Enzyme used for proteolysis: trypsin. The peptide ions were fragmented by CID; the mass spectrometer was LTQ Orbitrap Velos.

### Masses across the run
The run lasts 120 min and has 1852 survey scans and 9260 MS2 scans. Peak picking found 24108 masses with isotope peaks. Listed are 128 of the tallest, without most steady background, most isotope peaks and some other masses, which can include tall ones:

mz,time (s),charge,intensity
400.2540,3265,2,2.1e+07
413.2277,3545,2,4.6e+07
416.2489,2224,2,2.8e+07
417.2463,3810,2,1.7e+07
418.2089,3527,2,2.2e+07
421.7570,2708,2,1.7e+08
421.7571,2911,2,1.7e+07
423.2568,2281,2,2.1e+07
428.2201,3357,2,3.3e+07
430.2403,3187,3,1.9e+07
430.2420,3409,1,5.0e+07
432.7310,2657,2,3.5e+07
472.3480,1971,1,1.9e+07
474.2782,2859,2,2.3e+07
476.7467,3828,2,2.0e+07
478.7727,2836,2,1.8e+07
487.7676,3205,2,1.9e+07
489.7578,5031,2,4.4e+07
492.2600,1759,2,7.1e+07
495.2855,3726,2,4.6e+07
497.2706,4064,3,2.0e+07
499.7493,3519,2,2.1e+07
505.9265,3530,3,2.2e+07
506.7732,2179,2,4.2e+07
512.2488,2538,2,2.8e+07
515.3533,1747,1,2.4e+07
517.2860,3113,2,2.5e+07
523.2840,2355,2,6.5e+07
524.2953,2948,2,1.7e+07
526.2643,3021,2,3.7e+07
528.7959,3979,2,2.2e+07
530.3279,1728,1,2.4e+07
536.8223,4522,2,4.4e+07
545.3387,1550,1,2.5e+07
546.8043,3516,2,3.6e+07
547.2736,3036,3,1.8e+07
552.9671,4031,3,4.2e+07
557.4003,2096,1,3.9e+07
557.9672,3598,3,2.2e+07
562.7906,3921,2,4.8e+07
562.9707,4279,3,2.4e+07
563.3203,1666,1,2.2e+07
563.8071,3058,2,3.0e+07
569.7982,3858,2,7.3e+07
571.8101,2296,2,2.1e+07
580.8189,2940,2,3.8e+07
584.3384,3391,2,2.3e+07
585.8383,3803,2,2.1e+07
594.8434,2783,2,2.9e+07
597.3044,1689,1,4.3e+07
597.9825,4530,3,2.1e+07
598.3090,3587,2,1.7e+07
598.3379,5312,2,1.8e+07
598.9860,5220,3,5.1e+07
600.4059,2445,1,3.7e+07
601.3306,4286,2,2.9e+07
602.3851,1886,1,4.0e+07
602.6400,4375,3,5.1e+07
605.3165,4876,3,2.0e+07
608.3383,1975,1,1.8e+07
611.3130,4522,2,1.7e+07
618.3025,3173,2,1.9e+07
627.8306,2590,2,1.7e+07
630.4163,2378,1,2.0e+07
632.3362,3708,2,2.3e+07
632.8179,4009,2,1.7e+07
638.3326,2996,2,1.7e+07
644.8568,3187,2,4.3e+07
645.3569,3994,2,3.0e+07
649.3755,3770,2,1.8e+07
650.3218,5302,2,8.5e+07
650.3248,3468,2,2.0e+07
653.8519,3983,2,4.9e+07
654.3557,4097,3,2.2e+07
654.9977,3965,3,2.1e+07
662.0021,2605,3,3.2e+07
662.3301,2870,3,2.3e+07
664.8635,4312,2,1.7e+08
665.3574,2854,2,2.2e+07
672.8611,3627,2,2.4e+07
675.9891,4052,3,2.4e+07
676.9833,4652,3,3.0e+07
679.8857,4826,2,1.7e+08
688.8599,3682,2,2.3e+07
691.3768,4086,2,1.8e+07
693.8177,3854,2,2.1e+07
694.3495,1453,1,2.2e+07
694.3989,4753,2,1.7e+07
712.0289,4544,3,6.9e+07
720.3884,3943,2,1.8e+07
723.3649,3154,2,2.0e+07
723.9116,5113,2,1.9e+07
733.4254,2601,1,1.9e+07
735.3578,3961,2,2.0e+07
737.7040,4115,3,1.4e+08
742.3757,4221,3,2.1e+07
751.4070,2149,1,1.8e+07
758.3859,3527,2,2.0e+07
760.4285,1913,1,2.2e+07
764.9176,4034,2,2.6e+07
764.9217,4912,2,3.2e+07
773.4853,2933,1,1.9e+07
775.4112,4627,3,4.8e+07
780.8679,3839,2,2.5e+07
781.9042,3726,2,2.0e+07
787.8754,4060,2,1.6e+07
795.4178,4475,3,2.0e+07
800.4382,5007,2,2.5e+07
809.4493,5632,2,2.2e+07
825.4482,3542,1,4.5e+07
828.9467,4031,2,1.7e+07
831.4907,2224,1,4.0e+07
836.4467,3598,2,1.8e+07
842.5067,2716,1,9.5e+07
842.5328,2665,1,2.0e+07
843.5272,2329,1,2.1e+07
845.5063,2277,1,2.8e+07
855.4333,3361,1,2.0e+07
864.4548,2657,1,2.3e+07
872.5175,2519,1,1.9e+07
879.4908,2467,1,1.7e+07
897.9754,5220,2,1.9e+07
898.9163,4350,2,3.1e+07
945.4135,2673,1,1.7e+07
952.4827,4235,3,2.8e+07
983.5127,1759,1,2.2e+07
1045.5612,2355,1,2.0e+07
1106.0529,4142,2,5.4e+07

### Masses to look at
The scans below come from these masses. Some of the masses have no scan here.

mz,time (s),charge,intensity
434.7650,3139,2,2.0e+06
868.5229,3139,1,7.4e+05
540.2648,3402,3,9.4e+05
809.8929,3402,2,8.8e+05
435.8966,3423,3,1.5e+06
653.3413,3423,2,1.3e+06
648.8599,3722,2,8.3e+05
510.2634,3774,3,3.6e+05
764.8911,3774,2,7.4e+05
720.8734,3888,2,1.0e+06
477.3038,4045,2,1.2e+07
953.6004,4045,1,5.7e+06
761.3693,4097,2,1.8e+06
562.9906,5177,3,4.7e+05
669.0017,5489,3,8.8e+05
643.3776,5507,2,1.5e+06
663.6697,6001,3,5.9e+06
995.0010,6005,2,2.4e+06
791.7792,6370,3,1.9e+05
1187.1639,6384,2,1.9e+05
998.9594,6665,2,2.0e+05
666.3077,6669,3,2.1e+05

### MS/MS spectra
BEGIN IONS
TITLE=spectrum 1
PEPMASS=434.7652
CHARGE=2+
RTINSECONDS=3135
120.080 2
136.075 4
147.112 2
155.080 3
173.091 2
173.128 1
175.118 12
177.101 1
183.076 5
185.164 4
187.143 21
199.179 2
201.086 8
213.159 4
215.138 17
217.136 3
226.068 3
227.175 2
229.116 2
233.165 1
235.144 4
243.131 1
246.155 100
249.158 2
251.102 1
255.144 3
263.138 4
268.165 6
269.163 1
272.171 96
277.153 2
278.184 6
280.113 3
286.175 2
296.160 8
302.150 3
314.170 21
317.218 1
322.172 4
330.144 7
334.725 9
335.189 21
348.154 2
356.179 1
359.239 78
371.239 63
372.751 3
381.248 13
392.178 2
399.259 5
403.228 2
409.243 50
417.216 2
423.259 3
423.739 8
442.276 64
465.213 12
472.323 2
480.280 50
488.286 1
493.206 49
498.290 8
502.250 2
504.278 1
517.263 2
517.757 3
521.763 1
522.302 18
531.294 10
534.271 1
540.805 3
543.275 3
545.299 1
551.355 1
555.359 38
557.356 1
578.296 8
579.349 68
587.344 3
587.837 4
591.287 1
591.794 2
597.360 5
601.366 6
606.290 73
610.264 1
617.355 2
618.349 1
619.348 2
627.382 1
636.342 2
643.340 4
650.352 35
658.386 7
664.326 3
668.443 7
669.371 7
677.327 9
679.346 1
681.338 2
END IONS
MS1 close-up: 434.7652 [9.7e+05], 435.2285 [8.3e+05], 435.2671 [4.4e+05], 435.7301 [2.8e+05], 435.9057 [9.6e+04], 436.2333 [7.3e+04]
Suggested sequence: EAIIAVPR
Estimated confidence: 0.99
Fragment matches: [(173.091, "a2"), (175.118, "y1"), (183.076, "b2-H2O"), (199.179, "internal II-CO"), (201.086, "b2"), (227.175, "internal II"), (255.144, "y2-NH3"), (268.165, "internal AVP"), (272.171, "y2"), (278.184, "y5++"), (286.175, "a3"), (296.160, "b3-H2O"), (314.170, "b3"), (334.725, "y6++"), (371.239, "y3"), (381.248, "internal IAVP"), (409.243, "b4-H2O"), (442.276, "y4"), (480.280, "b5-H2O"), (498.290, "b5"), (555.359, "y5"), (579.349, "b6-H2O"), (597.360, "b6"), (668.443, "y6")]

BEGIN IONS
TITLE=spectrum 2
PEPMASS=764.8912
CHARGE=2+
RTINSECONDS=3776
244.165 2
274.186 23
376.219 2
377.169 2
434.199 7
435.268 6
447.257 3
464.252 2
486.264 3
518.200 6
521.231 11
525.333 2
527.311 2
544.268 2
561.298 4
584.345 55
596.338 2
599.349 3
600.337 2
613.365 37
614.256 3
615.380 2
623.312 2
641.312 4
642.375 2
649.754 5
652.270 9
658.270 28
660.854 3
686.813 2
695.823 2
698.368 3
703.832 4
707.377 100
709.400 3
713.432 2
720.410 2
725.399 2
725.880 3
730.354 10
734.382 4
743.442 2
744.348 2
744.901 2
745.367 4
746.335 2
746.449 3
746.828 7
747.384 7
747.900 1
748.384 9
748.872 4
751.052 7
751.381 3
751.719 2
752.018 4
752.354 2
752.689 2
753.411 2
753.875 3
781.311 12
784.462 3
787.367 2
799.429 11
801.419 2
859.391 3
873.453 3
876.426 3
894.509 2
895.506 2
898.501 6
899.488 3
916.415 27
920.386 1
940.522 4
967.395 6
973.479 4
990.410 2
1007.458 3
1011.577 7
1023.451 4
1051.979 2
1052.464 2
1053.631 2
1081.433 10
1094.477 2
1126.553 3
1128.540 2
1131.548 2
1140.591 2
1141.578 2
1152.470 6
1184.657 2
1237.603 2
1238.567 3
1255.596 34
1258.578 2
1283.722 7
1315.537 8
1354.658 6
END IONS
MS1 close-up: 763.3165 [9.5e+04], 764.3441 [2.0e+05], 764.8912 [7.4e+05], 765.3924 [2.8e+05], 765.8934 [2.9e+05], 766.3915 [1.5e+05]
Suggested sequence: DMDRLVGQ[+0.9840]PIQ[+0.9840]VR
Estimated confidence: 0.99
Fragment matches: [(274.186, "y2"), (518.200, "b4"), (584.345, "y10++"), (596.338, "y5-NH3"), (613.365, "y5"), (614.256, "b5-NH3"), (698.368, "y12-H2O++"), (707.377, "y12++"), (730.354, "b6"), (787.367, "b7"), (799.429, "y7"), (898.501, "y8"), (916.415, "b8"), (1011.577, "y9"), (1126.553, "b10"), (1238.567, "b11-NH3"), (1255.596, "b11"), (1354.658, "b12")]

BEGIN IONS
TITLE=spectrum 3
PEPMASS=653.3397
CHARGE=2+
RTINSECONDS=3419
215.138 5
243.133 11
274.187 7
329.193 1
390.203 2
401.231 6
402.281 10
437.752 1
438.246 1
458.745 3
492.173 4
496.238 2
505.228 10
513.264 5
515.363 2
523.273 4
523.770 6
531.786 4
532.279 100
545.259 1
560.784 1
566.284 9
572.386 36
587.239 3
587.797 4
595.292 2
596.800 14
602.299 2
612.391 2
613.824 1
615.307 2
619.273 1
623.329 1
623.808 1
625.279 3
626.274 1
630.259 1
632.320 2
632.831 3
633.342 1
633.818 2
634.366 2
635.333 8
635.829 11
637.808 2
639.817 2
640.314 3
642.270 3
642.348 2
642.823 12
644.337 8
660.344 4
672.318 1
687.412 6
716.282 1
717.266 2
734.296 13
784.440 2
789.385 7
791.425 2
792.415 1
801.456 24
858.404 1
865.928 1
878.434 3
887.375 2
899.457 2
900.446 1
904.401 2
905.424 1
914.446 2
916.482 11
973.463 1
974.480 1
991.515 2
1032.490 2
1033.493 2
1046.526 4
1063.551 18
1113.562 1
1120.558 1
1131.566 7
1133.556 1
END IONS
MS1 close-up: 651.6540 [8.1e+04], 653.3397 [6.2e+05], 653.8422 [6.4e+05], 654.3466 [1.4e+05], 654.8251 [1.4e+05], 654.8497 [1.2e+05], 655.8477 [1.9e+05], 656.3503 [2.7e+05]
Suggested sequence: LEFDNDGLKVR
Estimated confidence: 0.99
Fragment matches: [(215.138, "a2"), (243.133, "b2"), (274.187, "y2"), (390.203, "b3"), (401.231, "y7++"), (402.281, "y3"), (458.745, "y8++"), (492.173, "internal FDND"), (505.228, "b4"), (515.363, "y4"), (523.273, "y9-H2O++"), (523.770, "y9-NH3++"), (532.279, "y9++"), (566.284, "b10++"), (572.386, "y5"), (587.797, "y10-H2O++"), (596.800, "y10++"), (619.273, "b5"), (644.337, "p-H2O++"), (687.412, "y6"), (716.282, "b6-H2O"), (717.266, "b6-NH3"), (734.296, "b6"), (801.456, "y7"), (887.375, "b8-NH3"), (899.457, "y8-NH3"), (904.401, "b8"), (916.482, "y8"), (1032.490, "b9"), (1033.493, "b9 isotope"), (1046.526, "y9-NH3"), (1063.551, "y9"), (1113.562, "b10-H2O"), (1131.566, "b10")]

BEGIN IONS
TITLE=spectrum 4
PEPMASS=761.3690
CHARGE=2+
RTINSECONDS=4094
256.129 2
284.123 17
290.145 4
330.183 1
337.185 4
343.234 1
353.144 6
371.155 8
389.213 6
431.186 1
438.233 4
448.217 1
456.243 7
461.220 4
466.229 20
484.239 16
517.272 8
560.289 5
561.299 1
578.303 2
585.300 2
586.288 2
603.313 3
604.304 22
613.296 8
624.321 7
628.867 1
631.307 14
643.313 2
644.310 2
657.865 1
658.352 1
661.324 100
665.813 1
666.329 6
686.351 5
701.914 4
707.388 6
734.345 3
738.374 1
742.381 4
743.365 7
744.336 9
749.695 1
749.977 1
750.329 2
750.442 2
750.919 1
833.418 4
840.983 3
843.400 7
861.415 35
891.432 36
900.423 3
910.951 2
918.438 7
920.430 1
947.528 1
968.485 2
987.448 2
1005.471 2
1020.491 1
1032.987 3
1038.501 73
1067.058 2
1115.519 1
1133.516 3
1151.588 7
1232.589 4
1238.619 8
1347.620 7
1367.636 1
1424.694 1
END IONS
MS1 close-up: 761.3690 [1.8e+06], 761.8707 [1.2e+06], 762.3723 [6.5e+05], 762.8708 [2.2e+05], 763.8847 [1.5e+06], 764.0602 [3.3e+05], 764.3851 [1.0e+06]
Suggested sequence: PGESIFMVGSQVDR
Estimated confidence: 0.99
Fragment matches: [(256.129, "a3"), (284.123, "b3"), (290.145, "y2"), (353.144, "b4-H2O"), (371.155, "b4"), (389.213, "y3"), (456.243, "a5"), (466.229, "b5-H2O"), (484.239, "b5"), (517.272, "y4"), (586.288, "y5-H2O"), (603.313, "a6"), (604.304, "y5"), (613.296, "b6-H2O"), (631.307, "b6"), (643.313, "y6-H2O"), (661.324, "y6"), (742.381, "y7-H2O"), (743.365, "y7-NH3"), (744.336, "b7-H2O"), (833.418, "a8"), (843.400, "b8-H2O"), (861.415, "b8"), (891.432, "y8"), (900.423, "b9-H2O"), (918.438, "b9"), (1005.471, "b10"), (1020.491, "y9-H2O"), (1038.501, "y9"), (1115.519, "b11-H2O"), (1151.588, "y10"), (1232.589, "b12"), (1238.619, "y11"), (1347.620, "b13")]

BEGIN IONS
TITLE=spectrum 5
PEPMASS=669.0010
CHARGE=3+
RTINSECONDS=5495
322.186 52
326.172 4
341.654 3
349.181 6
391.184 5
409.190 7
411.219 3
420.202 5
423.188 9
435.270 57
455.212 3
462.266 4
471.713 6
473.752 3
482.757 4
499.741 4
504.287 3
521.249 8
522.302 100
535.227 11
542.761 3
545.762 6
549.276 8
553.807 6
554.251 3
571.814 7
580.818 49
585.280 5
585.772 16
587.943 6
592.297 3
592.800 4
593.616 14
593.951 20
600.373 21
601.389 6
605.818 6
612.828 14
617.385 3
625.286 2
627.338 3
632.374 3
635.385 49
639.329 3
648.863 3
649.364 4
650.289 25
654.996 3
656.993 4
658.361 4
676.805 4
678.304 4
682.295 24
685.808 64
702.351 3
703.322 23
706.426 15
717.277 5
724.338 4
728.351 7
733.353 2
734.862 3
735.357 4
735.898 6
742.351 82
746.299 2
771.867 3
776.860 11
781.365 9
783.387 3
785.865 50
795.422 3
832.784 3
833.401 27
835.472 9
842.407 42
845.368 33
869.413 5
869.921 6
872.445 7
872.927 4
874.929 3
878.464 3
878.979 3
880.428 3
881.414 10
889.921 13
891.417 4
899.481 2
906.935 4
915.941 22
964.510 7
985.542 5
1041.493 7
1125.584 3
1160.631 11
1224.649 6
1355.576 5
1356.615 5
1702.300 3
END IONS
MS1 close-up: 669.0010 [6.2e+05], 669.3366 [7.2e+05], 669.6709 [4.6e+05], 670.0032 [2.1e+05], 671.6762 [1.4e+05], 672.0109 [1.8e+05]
Suggested sequence: KQ[+0.9840]PEM[+15.9949]DVPVEEALSLFR
Estimated confidence: 0.90
Fragment matches: [(322.186, "y2"), (326.172, "internal PVE"), (411.219, "internal DVPV"), (423.188, "b7++"), (435.270, "y3"), (455.212, "internal PVEE"), (471.713, "b8++"), (473.752, "y8-H2O++"), (482.757, "y8++"), (504.287, "y4-H2O"), (521.249, "b9++"), (522.302, "y4"), (571.814, "y10-H2O++"), (580.818, "y10++"), (585.772, "b10++"), (635.385, "y5"), (639.329, "internal PVEEAL"), (650.289, "b11++"), (676.805, "b12-H2O++"), (685.808, "b12++"), (706.426, "y6"), (733.353, "b13-H2O++"), (742.351, "b13++"), (746.299, "b6"), (776.860, "b14-H2O++"), (785.865, "b14++"), (833.401, "b15-H2O++"), (835.472, "y7"), (842.407, "b15++"), (845.368, "b7"), (906.935, "b16-H2O++"), (915.941, "b16++"), (964.510, "y8"), (1041.493, "b9"), (1160.631, "y10")]

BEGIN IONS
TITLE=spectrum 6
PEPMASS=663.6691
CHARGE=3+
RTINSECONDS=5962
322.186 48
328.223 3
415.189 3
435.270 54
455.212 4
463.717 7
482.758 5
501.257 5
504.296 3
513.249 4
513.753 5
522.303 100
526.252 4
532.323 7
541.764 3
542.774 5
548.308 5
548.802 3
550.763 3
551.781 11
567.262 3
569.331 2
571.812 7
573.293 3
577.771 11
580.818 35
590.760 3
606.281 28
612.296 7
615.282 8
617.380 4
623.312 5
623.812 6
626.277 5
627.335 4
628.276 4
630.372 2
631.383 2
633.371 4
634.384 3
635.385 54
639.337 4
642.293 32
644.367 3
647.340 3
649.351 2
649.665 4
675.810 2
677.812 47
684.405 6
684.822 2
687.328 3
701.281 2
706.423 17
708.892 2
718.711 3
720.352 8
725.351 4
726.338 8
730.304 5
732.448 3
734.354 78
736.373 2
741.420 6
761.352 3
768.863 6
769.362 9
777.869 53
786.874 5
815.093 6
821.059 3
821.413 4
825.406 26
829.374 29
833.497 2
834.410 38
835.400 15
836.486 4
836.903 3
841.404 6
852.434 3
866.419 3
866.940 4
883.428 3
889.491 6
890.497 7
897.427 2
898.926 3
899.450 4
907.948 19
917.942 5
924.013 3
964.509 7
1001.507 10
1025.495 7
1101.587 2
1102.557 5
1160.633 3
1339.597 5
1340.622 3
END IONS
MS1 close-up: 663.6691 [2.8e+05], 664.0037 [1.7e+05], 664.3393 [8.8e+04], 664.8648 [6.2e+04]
Relative to scan 5, this peptide measures about 16.00 Da lighter. The peaks in common include scan 5's y3, y4, y5, y6, y8, y8++, y10 and y10++. Moved by the same mass, divided by the ion's charge: scan 5's b6 to 730.304, b7 to 829.374, b7++ to 415.189, b8++ to 463.717, b9 to 1025.495.
Suggested sequence: KQ[+0.9840]PEMDVPVEEALSLFR
Estimated confidence: 0.95
Fragment matches: [(322.186, "y2"), (415.189, "b7++"), (435.270, "y3"), (455.212, "internal PVEE"), (463.717, "b8++"), (482.758, "y8++"), (504.296, "y4-H2O"), (513.249, "b9++"), (513.753, "b9++ isotope"), (522.303, "y4"), (526.252, "internal PVEEA"), (571.812, "y10-H2O++"), (577.771, "b10++"), (580.818, "y10++"), (615.282, "b5"), (617.380, "y5-H2O"), (635.385, "y5"), (639.337, "internal PVEEAL"), (642.293, "b11++"), (677.812, "b12++"), (706.423, "y6"), (725.351, "b13-H2O++"), (730.304, "b6"), (734.354, "b13++"), (768.863, "b14-H2O++"), (769.362, "b14-NH3++"), (777.869, "b14++"), (825.406, "b15-H2O++"), (829.374, "b7"), (834.410, "b15++"), (907.948, "b16++"), (964.509, "y8"), (1025.495, "b9"), (1160.633, "y10")]

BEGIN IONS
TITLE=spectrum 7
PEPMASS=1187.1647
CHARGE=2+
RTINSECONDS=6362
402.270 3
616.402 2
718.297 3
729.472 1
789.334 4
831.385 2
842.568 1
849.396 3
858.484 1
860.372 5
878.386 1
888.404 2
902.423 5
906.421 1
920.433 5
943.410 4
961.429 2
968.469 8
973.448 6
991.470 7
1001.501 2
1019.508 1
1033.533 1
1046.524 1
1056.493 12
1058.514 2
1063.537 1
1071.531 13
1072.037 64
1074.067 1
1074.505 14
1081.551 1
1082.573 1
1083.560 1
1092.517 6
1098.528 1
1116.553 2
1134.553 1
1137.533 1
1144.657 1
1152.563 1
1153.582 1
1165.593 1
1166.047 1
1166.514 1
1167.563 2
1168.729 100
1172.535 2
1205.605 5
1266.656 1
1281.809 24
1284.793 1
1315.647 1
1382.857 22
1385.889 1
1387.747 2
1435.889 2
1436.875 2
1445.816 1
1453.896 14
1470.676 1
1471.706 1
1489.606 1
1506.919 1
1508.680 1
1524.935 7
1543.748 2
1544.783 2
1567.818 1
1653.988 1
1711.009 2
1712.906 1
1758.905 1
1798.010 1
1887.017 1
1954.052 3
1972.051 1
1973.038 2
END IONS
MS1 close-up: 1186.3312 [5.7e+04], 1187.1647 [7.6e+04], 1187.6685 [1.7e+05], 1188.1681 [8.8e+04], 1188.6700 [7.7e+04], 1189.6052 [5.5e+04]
Suggested sequence: ISVEFSGEAATLPTQIITIAALK
Estimated confidence: 0.99
Fragment matches: [(402.270, "y4"), (616.402, "y6"), (831.385, "b8-H2O"), (842.568, "y8"), (849.396, "b8"), (902.423, "b9-H2O"), (920.433, "b9"), (991.470, "b10"), (1074.505, "b11-H2O"), (1092.517, "b11"), (1168.729, "y11"), (1205.605, "b12"), (1281.809, "y12"), (1382.857, "y13"), (1435.889, "y14-H2O"), (1436.875, "y14-NH3"), (1453.896, "y14"), (1506.919, "y15-H2O"), (1524.935, "y15"), (1711.009, "y17"), (1954.052, "b19-H2O"), (1972.051, "b19"), (1973.038, "b19 isotope")]

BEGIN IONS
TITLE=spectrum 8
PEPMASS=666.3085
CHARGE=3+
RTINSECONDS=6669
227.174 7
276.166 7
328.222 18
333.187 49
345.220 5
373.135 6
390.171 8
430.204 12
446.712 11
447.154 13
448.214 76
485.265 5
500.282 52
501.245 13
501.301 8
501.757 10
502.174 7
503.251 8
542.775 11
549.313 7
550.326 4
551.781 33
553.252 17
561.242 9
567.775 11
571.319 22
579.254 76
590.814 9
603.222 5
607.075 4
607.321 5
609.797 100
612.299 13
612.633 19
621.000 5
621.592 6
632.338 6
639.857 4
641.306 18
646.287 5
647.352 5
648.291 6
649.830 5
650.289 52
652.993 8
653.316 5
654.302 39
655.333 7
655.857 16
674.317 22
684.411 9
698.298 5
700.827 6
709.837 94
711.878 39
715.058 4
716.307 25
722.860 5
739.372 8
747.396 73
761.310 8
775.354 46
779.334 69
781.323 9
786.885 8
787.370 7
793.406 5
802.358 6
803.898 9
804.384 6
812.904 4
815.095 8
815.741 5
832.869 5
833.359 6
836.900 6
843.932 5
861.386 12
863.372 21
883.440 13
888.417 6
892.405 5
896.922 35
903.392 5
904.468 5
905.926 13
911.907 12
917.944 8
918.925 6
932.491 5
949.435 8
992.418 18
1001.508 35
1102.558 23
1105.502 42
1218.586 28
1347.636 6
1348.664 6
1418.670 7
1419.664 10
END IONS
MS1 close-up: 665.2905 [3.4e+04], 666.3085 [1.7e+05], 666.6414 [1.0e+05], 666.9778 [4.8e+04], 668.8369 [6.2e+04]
Suggested sequence: GEGEETLFELIEAMDGTR
Estimated confidence: 0.99
Fragment matches: [(276.166, "y2"), (333.187, "y3"), (373.135, "b4"), (390.171, "y7++"), (430.204, "y4-H2O"), (446.712, "y8++"), (447.154, "internal EAMD"), (448.214, "y4"), (502.174, "b5"), (503.251, "y9++"), (561.242, "y5-H2O"), (567.775, "y10++"), (579.254, "y5"), (603.222, "b6"), (641.306, "y11++"), (650.289, "y6"), (698.298, "b7-H2O"), (716.307, "b7"), (739.372, "y13-H2O++"), (779.334, "y7"), (803.898, "y14-H2O++"), (804.384, "y14-NH3++"), (812.904, "y14++"), (863.372, "b8"), (892.405, "y8"), (896.922, "y16-H2O++"), (905.926, "y16++"), (992.418, "b9"), (1105.502, "b10"), (1218.586, "b11"), (1347.636, "b12"), (1418.670, "b13"), (1419.664, "b13 isotope")]

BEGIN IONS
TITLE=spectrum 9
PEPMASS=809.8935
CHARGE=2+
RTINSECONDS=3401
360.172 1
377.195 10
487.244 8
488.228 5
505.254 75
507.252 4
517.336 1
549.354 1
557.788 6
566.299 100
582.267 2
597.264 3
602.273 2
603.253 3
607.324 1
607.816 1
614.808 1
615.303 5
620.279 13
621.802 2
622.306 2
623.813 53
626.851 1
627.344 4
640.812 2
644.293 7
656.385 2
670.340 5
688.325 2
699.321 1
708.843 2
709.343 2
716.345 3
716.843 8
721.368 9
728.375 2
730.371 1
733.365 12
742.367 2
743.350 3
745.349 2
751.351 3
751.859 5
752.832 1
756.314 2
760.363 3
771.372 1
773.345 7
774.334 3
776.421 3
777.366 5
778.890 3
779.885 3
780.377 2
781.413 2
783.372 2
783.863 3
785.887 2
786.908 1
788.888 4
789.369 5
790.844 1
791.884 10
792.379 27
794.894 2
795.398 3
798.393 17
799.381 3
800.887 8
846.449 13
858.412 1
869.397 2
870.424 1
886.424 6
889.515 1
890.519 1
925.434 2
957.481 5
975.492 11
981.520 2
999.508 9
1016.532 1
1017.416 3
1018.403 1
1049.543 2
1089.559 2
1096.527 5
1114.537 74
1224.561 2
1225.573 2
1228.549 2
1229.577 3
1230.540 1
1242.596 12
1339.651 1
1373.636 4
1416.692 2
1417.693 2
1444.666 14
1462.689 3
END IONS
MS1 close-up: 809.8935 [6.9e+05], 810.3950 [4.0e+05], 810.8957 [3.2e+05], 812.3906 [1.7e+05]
Suggested sequence: VSGQ[+0.9840]DREILN[+0.9840]QMAR
Estimated confidence: 0.99
Fragment matches: [(360.172, "y3-NH3"), (377.195, "y3"), (487.244, "y4-H2O"), (488.228, "y4-NH3"), (505.254, "y4"), (557.788, "y9-NH3++"), (566.299, "y9++"), (603.253, "y5-NH3"), (614.808, "y10-H2O++"), (615.303, "y10-NH3++"), (620.279, "y5"), (621.802, "b11++"), (622.306, "b11++ isotope"), (623.813, "y10++"), (644.293, "b6"), (688.325, "y11++"), (716.345, "y6-NH3"), (716.843, "y12++"), (733.365, "y6"), (745.349, "a7"), (751.351, "y13-H2O++"), (751.859, "y13-H2O++ isotope"), (756.314, "b7-NH3"), (760.363, "y13++"), (773.345, "b7"), (800.887, "p-H2O++"), (846.449, "y7"), (869.397, "b8-NH3"), (886.424, "b8"), (957.481, "y8-H2O"), (975.492, "y8"), (999.508, "b9"), (1096.527, "b10-H2O"), (1114.537, "b10"), (1225.573, "b11-NH3"), (1229.577, "y10-NH3"), (1242.596, "b11"), (1373.636, "b12"), (1444.666, "b13")]

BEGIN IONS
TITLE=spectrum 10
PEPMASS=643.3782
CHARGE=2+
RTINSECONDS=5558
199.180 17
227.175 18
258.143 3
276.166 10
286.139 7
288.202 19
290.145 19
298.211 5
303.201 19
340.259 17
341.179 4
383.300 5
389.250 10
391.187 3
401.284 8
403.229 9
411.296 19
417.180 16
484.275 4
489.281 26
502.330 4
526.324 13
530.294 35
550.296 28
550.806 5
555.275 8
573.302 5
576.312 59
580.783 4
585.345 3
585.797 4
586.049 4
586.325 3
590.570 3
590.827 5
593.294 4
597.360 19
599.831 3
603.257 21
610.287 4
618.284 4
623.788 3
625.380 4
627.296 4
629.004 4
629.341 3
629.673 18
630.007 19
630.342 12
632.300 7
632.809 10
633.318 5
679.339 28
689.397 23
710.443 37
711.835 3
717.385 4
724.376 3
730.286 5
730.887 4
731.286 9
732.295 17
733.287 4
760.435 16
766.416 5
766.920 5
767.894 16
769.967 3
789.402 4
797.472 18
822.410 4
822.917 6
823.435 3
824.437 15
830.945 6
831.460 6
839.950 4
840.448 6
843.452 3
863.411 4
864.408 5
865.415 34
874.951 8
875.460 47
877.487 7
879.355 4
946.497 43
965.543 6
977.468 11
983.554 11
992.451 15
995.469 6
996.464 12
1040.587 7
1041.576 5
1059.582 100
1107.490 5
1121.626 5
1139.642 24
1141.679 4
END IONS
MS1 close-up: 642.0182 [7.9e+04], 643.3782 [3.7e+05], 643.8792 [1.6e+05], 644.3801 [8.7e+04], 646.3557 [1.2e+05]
Suggested sequence: LILADALSWGVK
Estimated confidence: 0.99
Fragment matches: [(199.180, "a2"), (227.175, "b2"), (298.211, "internal ILA"), (303.201, "y3"), (340.259, "b3"), (383.300, "a4"), (411.296, "b4"), (489.281, "y4"), (526.324, "b5"), (530.294, "y10++"), (576.312, "y5"), (597.360, "b6"), (689.397, "y6"), (710.443, "b7"), (760.435, "y7"), (797.472, "b8"), (875.460, "y8"), (946.497, "y9"), (965.543, "b9-H2O"), (983.554, "b9"), (1041.576, "y10-H2O"), (1059.582, "y10"), (1121.626, "b11-H2O"), (1139.642, "b11")]

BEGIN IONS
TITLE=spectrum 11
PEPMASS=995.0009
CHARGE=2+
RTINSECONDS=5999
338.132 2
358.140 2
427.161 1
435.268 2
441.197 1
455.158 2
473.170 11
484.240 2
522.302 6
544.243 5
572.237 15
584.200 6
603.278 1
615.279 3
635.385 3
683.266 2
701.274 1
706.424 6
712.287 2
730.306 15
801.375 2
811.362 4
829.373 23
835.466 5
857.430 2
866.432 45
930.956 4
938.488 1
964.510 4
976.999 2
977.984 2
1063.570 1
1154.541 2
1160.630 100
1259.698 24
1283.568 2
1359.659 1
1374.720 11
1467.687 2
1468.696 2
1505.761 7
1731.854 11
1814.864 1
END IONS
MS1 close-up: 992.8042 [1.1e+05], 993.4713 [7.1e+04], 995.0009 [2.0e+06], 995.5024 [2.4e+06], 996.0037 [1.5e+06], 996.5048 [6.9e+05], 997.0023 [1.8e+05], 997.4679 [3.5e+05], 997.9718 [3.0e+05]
The same neutral mass as scan 6, in a different charge state. The peaks in common include that scan's b6, b7, y3, y4, y5, y6, y8 and y10.
Suggested sequence: KQ[+0.9840]PEMDVPVEEALSLFR
Estimated confidence: 0.99
Fragment matches: [(358.140, "internal PEM"), (435.268, "y3"), (473.170, "internal PEMD"), (484.240, "b4"), (522.302, "y4"), (572.237, "internal PEMDV"), (615.279, "b5"), (635.385, "y5"), (706.424, "y6"), (712.287, "b6-H2O"), (730.306, "b6"), (801.375, "a7"), (811.362, "b7-H2O"), (829.373, "b7"), (835.466, "y7"), (857.430, "y15-H2O++"), (866.432, "y15++"), (930.956, "y16++"), (964.510, "y8"), (1063.570, "y9"), (1154.541, "b10"), (1160.630, "y10"), (1259.698, "y11"), (1283.568, "b11"), (1374.720, "y12"), (1467.687, "b13"), (1468.696, "b13 isotope"), (1505.761, "y13"), (1731.854, "y15"), (1814.864, "b16")]

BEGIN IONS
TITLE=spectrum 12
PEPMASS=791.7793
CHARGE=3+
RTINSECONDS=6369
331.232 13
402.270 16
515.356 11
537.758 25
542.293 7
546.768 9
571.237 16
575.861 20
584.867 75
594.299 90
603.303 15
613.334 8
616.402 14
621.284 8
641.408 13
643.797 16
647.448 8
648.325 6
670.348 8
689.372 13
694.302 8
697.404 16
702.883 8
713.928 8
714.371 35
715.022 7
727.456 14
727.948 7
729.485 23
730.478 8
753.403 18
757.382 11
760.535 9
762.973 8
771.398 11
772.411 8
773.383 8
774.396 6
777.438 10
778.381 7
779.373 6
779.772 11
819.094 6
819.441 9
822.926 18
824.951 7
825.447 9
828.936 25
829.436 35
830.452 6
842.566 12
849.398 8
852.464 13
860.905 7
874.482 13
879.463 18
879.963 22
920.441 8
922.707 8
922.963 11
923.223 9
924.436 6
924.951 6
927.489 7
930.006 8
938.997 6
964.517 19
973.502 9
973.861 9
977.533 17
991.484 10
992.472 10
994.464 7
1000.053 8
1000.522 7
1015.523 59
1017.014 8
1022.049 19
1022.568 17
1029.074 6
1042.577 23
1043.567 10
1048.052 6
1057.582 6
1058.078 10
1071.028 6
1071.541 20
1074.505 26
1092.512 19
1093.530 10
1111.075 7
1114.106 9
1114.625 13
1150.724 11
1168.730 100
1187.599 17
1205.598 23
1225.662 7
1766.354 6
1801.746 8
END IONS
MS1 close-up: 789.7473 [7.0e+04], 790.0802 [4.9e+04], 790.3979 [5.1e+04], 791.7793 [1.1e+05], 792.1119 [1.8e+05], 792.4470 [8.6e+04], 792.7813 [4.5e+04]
The same neutral mass as scan 7, in a different charge state and at about the same time. Shared peaks include scan 7's b9, b10, b11, b12, y4, y6, y8 and y11.
Suggested sequence: ISVEFSGEAATLPTQIITIAALK
Estimated confidence: 0.99
Fragment matches: [(331.232, "y3"), (402.270, "y4"), (515.356, "y5"), (575.861, "y11-H2O++"), (584.867, "y11++"), (616.402, "y6"), (641.408, "y12++"), (727.456, "y14++"), (729.485, "y7"), (762.973, "y15++"), (842.566, "y8"), (849.398, "b8"), (920.441, "b9"), (991.484, "b10"), (1029.074, "y20-NH3++"), (1074.505, "b11-H2O"), (1092.512, "b11"), (1150.724, "y11-H2O"), (1168.730, "y11"), (1187.599, "b12-H2O"), (1205.598, "b12")]

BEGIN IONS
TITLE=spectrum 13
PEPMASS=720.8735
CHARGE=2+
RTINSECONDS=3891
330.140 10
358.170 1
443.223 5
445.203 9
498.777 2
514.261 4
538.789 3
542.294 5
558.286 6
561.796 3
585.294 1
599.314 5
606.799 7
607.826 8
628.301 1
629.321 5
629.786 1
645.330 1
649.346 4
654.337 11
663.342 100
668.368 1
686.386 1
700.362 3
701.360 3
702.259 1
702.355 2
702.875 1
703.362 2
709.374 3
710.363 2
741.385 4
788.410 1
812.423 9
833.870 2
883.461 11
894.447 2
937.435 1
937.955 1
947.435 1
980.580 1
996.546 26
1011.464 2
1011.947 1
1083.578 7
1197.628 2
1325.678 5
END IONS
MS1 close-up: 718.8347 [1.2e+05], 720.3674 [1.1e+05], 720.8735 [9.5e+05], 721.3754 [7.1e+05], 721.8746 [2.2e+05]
Suggested sequence: RLGGDELAALSGGQP
Estimated confidence: 0.99
Fragment matches: [(330.140, "internal SGGQ"), (358.170, "y4"), (445.203, "y5"), (498.777, "b10++"), (542.294, "b11++"), (558.286, "y6"), (561.796, "b12-H2O++"), (599.314, "b13++"), (628.301, "b6"), (629.321, "y7"), (654.337, "b14-H2O++"), (663.342, "b14++"), (700.362, "y8"), (741.385, "b7"), (812.423, "b8"), (883.461, "b9"), (996.546, "b10"), (1083.578, "b11"), (1197.628, "b13"), (1325.678, "b14")]

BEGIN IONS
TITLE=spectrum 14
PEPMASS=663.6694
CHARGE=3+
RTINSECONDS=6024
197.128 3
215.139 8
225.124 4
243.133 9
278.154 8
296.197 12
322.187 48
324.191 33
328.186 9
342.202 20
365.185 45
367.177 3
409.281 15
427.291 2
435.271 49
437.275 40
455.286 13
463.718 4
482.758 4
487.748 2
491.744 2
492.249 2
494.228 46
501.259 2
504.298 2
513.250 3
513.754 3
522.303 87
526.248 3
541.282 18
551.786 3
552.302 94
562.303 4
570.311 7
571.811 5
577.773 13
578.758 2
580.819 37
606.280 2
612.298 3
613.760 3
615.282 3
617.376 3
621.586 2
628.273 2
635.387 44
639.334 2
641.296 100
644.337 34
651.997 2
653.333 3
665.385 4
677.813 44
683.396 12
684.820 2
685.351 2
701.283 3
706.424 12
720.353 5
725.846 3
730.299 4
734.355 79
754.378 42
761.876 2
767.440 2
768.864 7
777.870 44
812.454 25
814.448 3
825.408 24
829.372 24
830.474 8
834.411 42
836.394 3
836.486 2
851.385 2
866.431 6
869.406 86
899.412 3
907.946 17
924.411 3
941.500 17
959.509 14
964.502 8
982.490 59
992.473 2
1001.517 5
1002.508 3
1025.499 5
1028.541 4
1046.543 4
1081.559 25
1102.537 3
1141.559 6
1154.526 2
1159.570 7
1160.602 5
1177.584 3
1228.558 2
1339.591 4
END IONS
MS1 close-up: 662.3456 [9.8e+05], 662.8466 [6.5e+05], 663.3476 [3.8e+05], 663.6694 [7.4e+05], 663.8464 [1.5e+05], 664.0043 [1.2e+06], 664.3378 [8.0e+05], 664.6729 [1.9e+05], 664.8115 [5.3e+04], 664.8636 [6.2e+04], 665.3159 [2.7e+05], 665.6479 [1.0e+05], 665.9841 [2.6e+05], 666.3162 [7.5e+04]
Same neutral mass as scan 11, in a different charge state and at about the same time. Recurring here: scan 11's b5, b7, y3, y4, y5, y6, y8 and y15++.
Suggested sequence: KQ[+0.9840]PEMDVPVEEALSLFR
Estimated confidence: 0.95
Fragment matches: [(197.128, "internal VP"), (296.197, "internal VPV"), (322.187, "y2"), (435.271, "y3"), (463.718, "b8++"), (482.758, "y8++"), (513.250, "b9++"), (513.754, "b9++ isotope"), (522.303, "y4"), (526.248, "internal PVEEA"), (571.811, "y10-H2O++"), (577.773, "b10++"), (580.819, "y10++"), (615.282, "b5"), (617.376, "y5-H2O"), (635.387, "y5"), (639.334, "internal PVEEAL"), (677.813, "b12++"), (706.424, "y6"), (725.846, "b13-NH3++"), (734.355, "b13++"), (768.864, "b14-H2O++"), (777.870, "b14++"), (825.408, "b15-H2O++"), (829.372, "b7"), (834.411, "b15++"), (866.431, "y15++"), (907.946, "b16++"), (964.502, "y8"), (1025.499, "b9"), (1046.543, "y9-NH3")]

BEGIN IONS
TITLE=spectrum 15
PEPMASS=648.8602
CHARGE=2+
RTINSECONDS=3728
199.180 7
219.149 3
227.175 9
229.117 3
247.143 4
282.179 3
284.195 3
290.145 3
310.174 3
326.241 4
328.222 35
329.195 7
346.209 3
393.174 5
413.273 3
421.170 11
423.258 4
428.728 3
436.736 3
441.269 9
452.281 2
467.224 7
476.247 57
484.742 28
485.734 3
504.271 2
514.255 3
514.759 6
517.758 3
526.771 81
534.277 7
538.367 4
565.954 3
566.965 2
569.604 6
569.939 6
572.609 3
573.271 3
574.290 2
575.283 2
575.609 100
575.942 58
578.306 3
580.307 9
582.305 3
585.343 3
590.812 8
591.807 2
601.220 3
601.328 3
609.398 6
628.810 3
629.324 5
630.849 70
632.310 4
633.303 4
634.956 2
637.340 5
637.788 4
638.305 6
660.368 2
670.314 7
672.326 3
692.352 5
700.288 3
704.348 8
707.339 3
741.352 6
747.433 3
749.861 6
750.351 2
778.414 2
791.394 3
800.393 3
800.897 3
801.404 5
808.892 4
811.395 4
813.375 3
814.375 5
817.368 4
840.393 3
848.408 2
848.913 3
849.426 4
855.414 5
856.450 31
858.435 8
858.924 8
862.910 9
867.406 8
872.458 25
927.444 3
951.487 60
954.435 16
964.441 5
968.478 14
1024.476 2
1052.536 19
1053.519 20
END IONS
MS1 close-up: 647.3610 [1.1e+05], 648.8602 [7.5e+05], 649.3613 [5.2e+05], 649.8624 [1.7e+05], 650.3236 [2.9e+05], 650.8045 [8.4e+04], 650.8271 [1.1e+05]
Suggested sequence: unidentified

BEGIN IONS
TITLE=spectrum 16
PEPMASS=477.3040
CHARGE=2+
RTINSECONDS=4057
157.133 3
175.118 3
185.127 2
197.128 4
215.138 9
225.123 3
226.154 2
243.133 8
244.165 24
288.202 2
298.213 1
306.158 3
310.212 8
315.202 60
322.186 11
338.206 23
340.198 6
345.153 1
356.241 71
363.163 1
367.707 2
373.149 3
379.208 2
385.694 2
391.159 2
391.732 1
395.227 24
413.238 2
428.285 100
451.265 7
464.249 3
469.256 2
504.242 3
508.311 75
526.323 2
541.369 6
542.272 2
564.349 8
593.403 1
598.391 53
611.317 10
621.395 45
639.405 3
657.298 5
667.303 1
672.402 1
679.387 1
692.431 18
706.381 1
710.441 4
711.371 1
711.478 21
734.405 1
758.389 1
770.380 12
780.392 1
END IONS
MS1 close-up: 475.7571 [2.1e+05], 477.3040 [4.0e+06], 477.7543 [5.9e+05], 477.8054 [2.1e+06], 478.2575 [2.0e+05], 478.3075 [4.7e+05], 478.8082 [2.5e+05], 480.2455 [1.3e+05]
Suggested sequence: EIIGLLAPK
Estimated confidence: 0.99
Fragment matches: [(157.133, "internal LA-CO"), (185.127, "internal LA"), (215.138, "a2"), (225.123, "b2-H2O"), (226.154, "y2-H2O"), (243.133, "b2"), (244.165, "y2"), (298.213, "internal LLA"), (315.202, "y3"), (338.206, "b3-H2O"), (356.241, "y7++"), (395.227, "b4-H2O"), (413.238, "b4"), (428.285, "y4"), (508.311, "b5-H2O"), (526.323, "b5"), (541.369, "y5"), (598.391, "y6"), (621.395, "b6-H2O"), (639.405, "b6"), (692.431, "b7-H2O"), (710.441, "b7"), (711.478, "y7")]

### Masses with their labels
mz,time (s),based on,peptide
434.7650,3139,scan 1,EAIIAVPR
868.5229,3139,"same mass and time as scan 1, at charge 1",EAIIAVPR
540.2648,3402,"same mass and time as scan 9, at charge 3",VSGQ[+0.9840]DREILN[+0.9840]QMAR
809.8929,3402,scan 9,VSGQ[+0.9840]DREILN[+0.9840]QMAR
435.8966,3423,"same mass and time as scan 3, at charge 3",LEFDNDGLKVR
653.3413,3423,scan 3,LEFDNDGLKVR
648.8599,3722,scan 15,not assigned
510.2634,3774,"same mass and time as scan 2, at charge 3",DMDRLVGQ[+0.9840]PIQ[+0.9840]VR
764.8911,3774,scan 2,DMDRLVGQ[+0.9840]PIQ[+0.9840]VR
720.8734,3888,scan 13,RLGGDELAALSGGQP
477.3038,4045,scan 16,EIIGLLAPK
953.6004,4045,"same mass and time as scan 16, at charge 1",EIIGLLAPK
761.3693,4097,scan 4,PGESIFMVGSQVDR
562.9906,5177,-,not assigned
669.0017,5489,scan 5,KQ[+0.9840]PEM[+15.9949]DVPVEEALSLFR
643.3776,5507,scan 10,LILADALSWGVK
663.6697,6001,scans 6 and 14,KQ[+0.9840]PEMDVPVEEALSLFR
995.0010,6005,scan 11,KQ[+0.9840]PEMDVPVEEALSLFR
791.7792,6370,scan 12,ISVEFSGEAATLPTQIITIAALK
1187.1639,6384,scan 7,ISVEFSGEAATLPTQIITIAALK
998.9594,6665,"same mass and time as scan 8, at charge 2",GEGEETLFELIEAMDGTR
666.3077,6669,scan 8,GEGEETLFELIEAMDGTR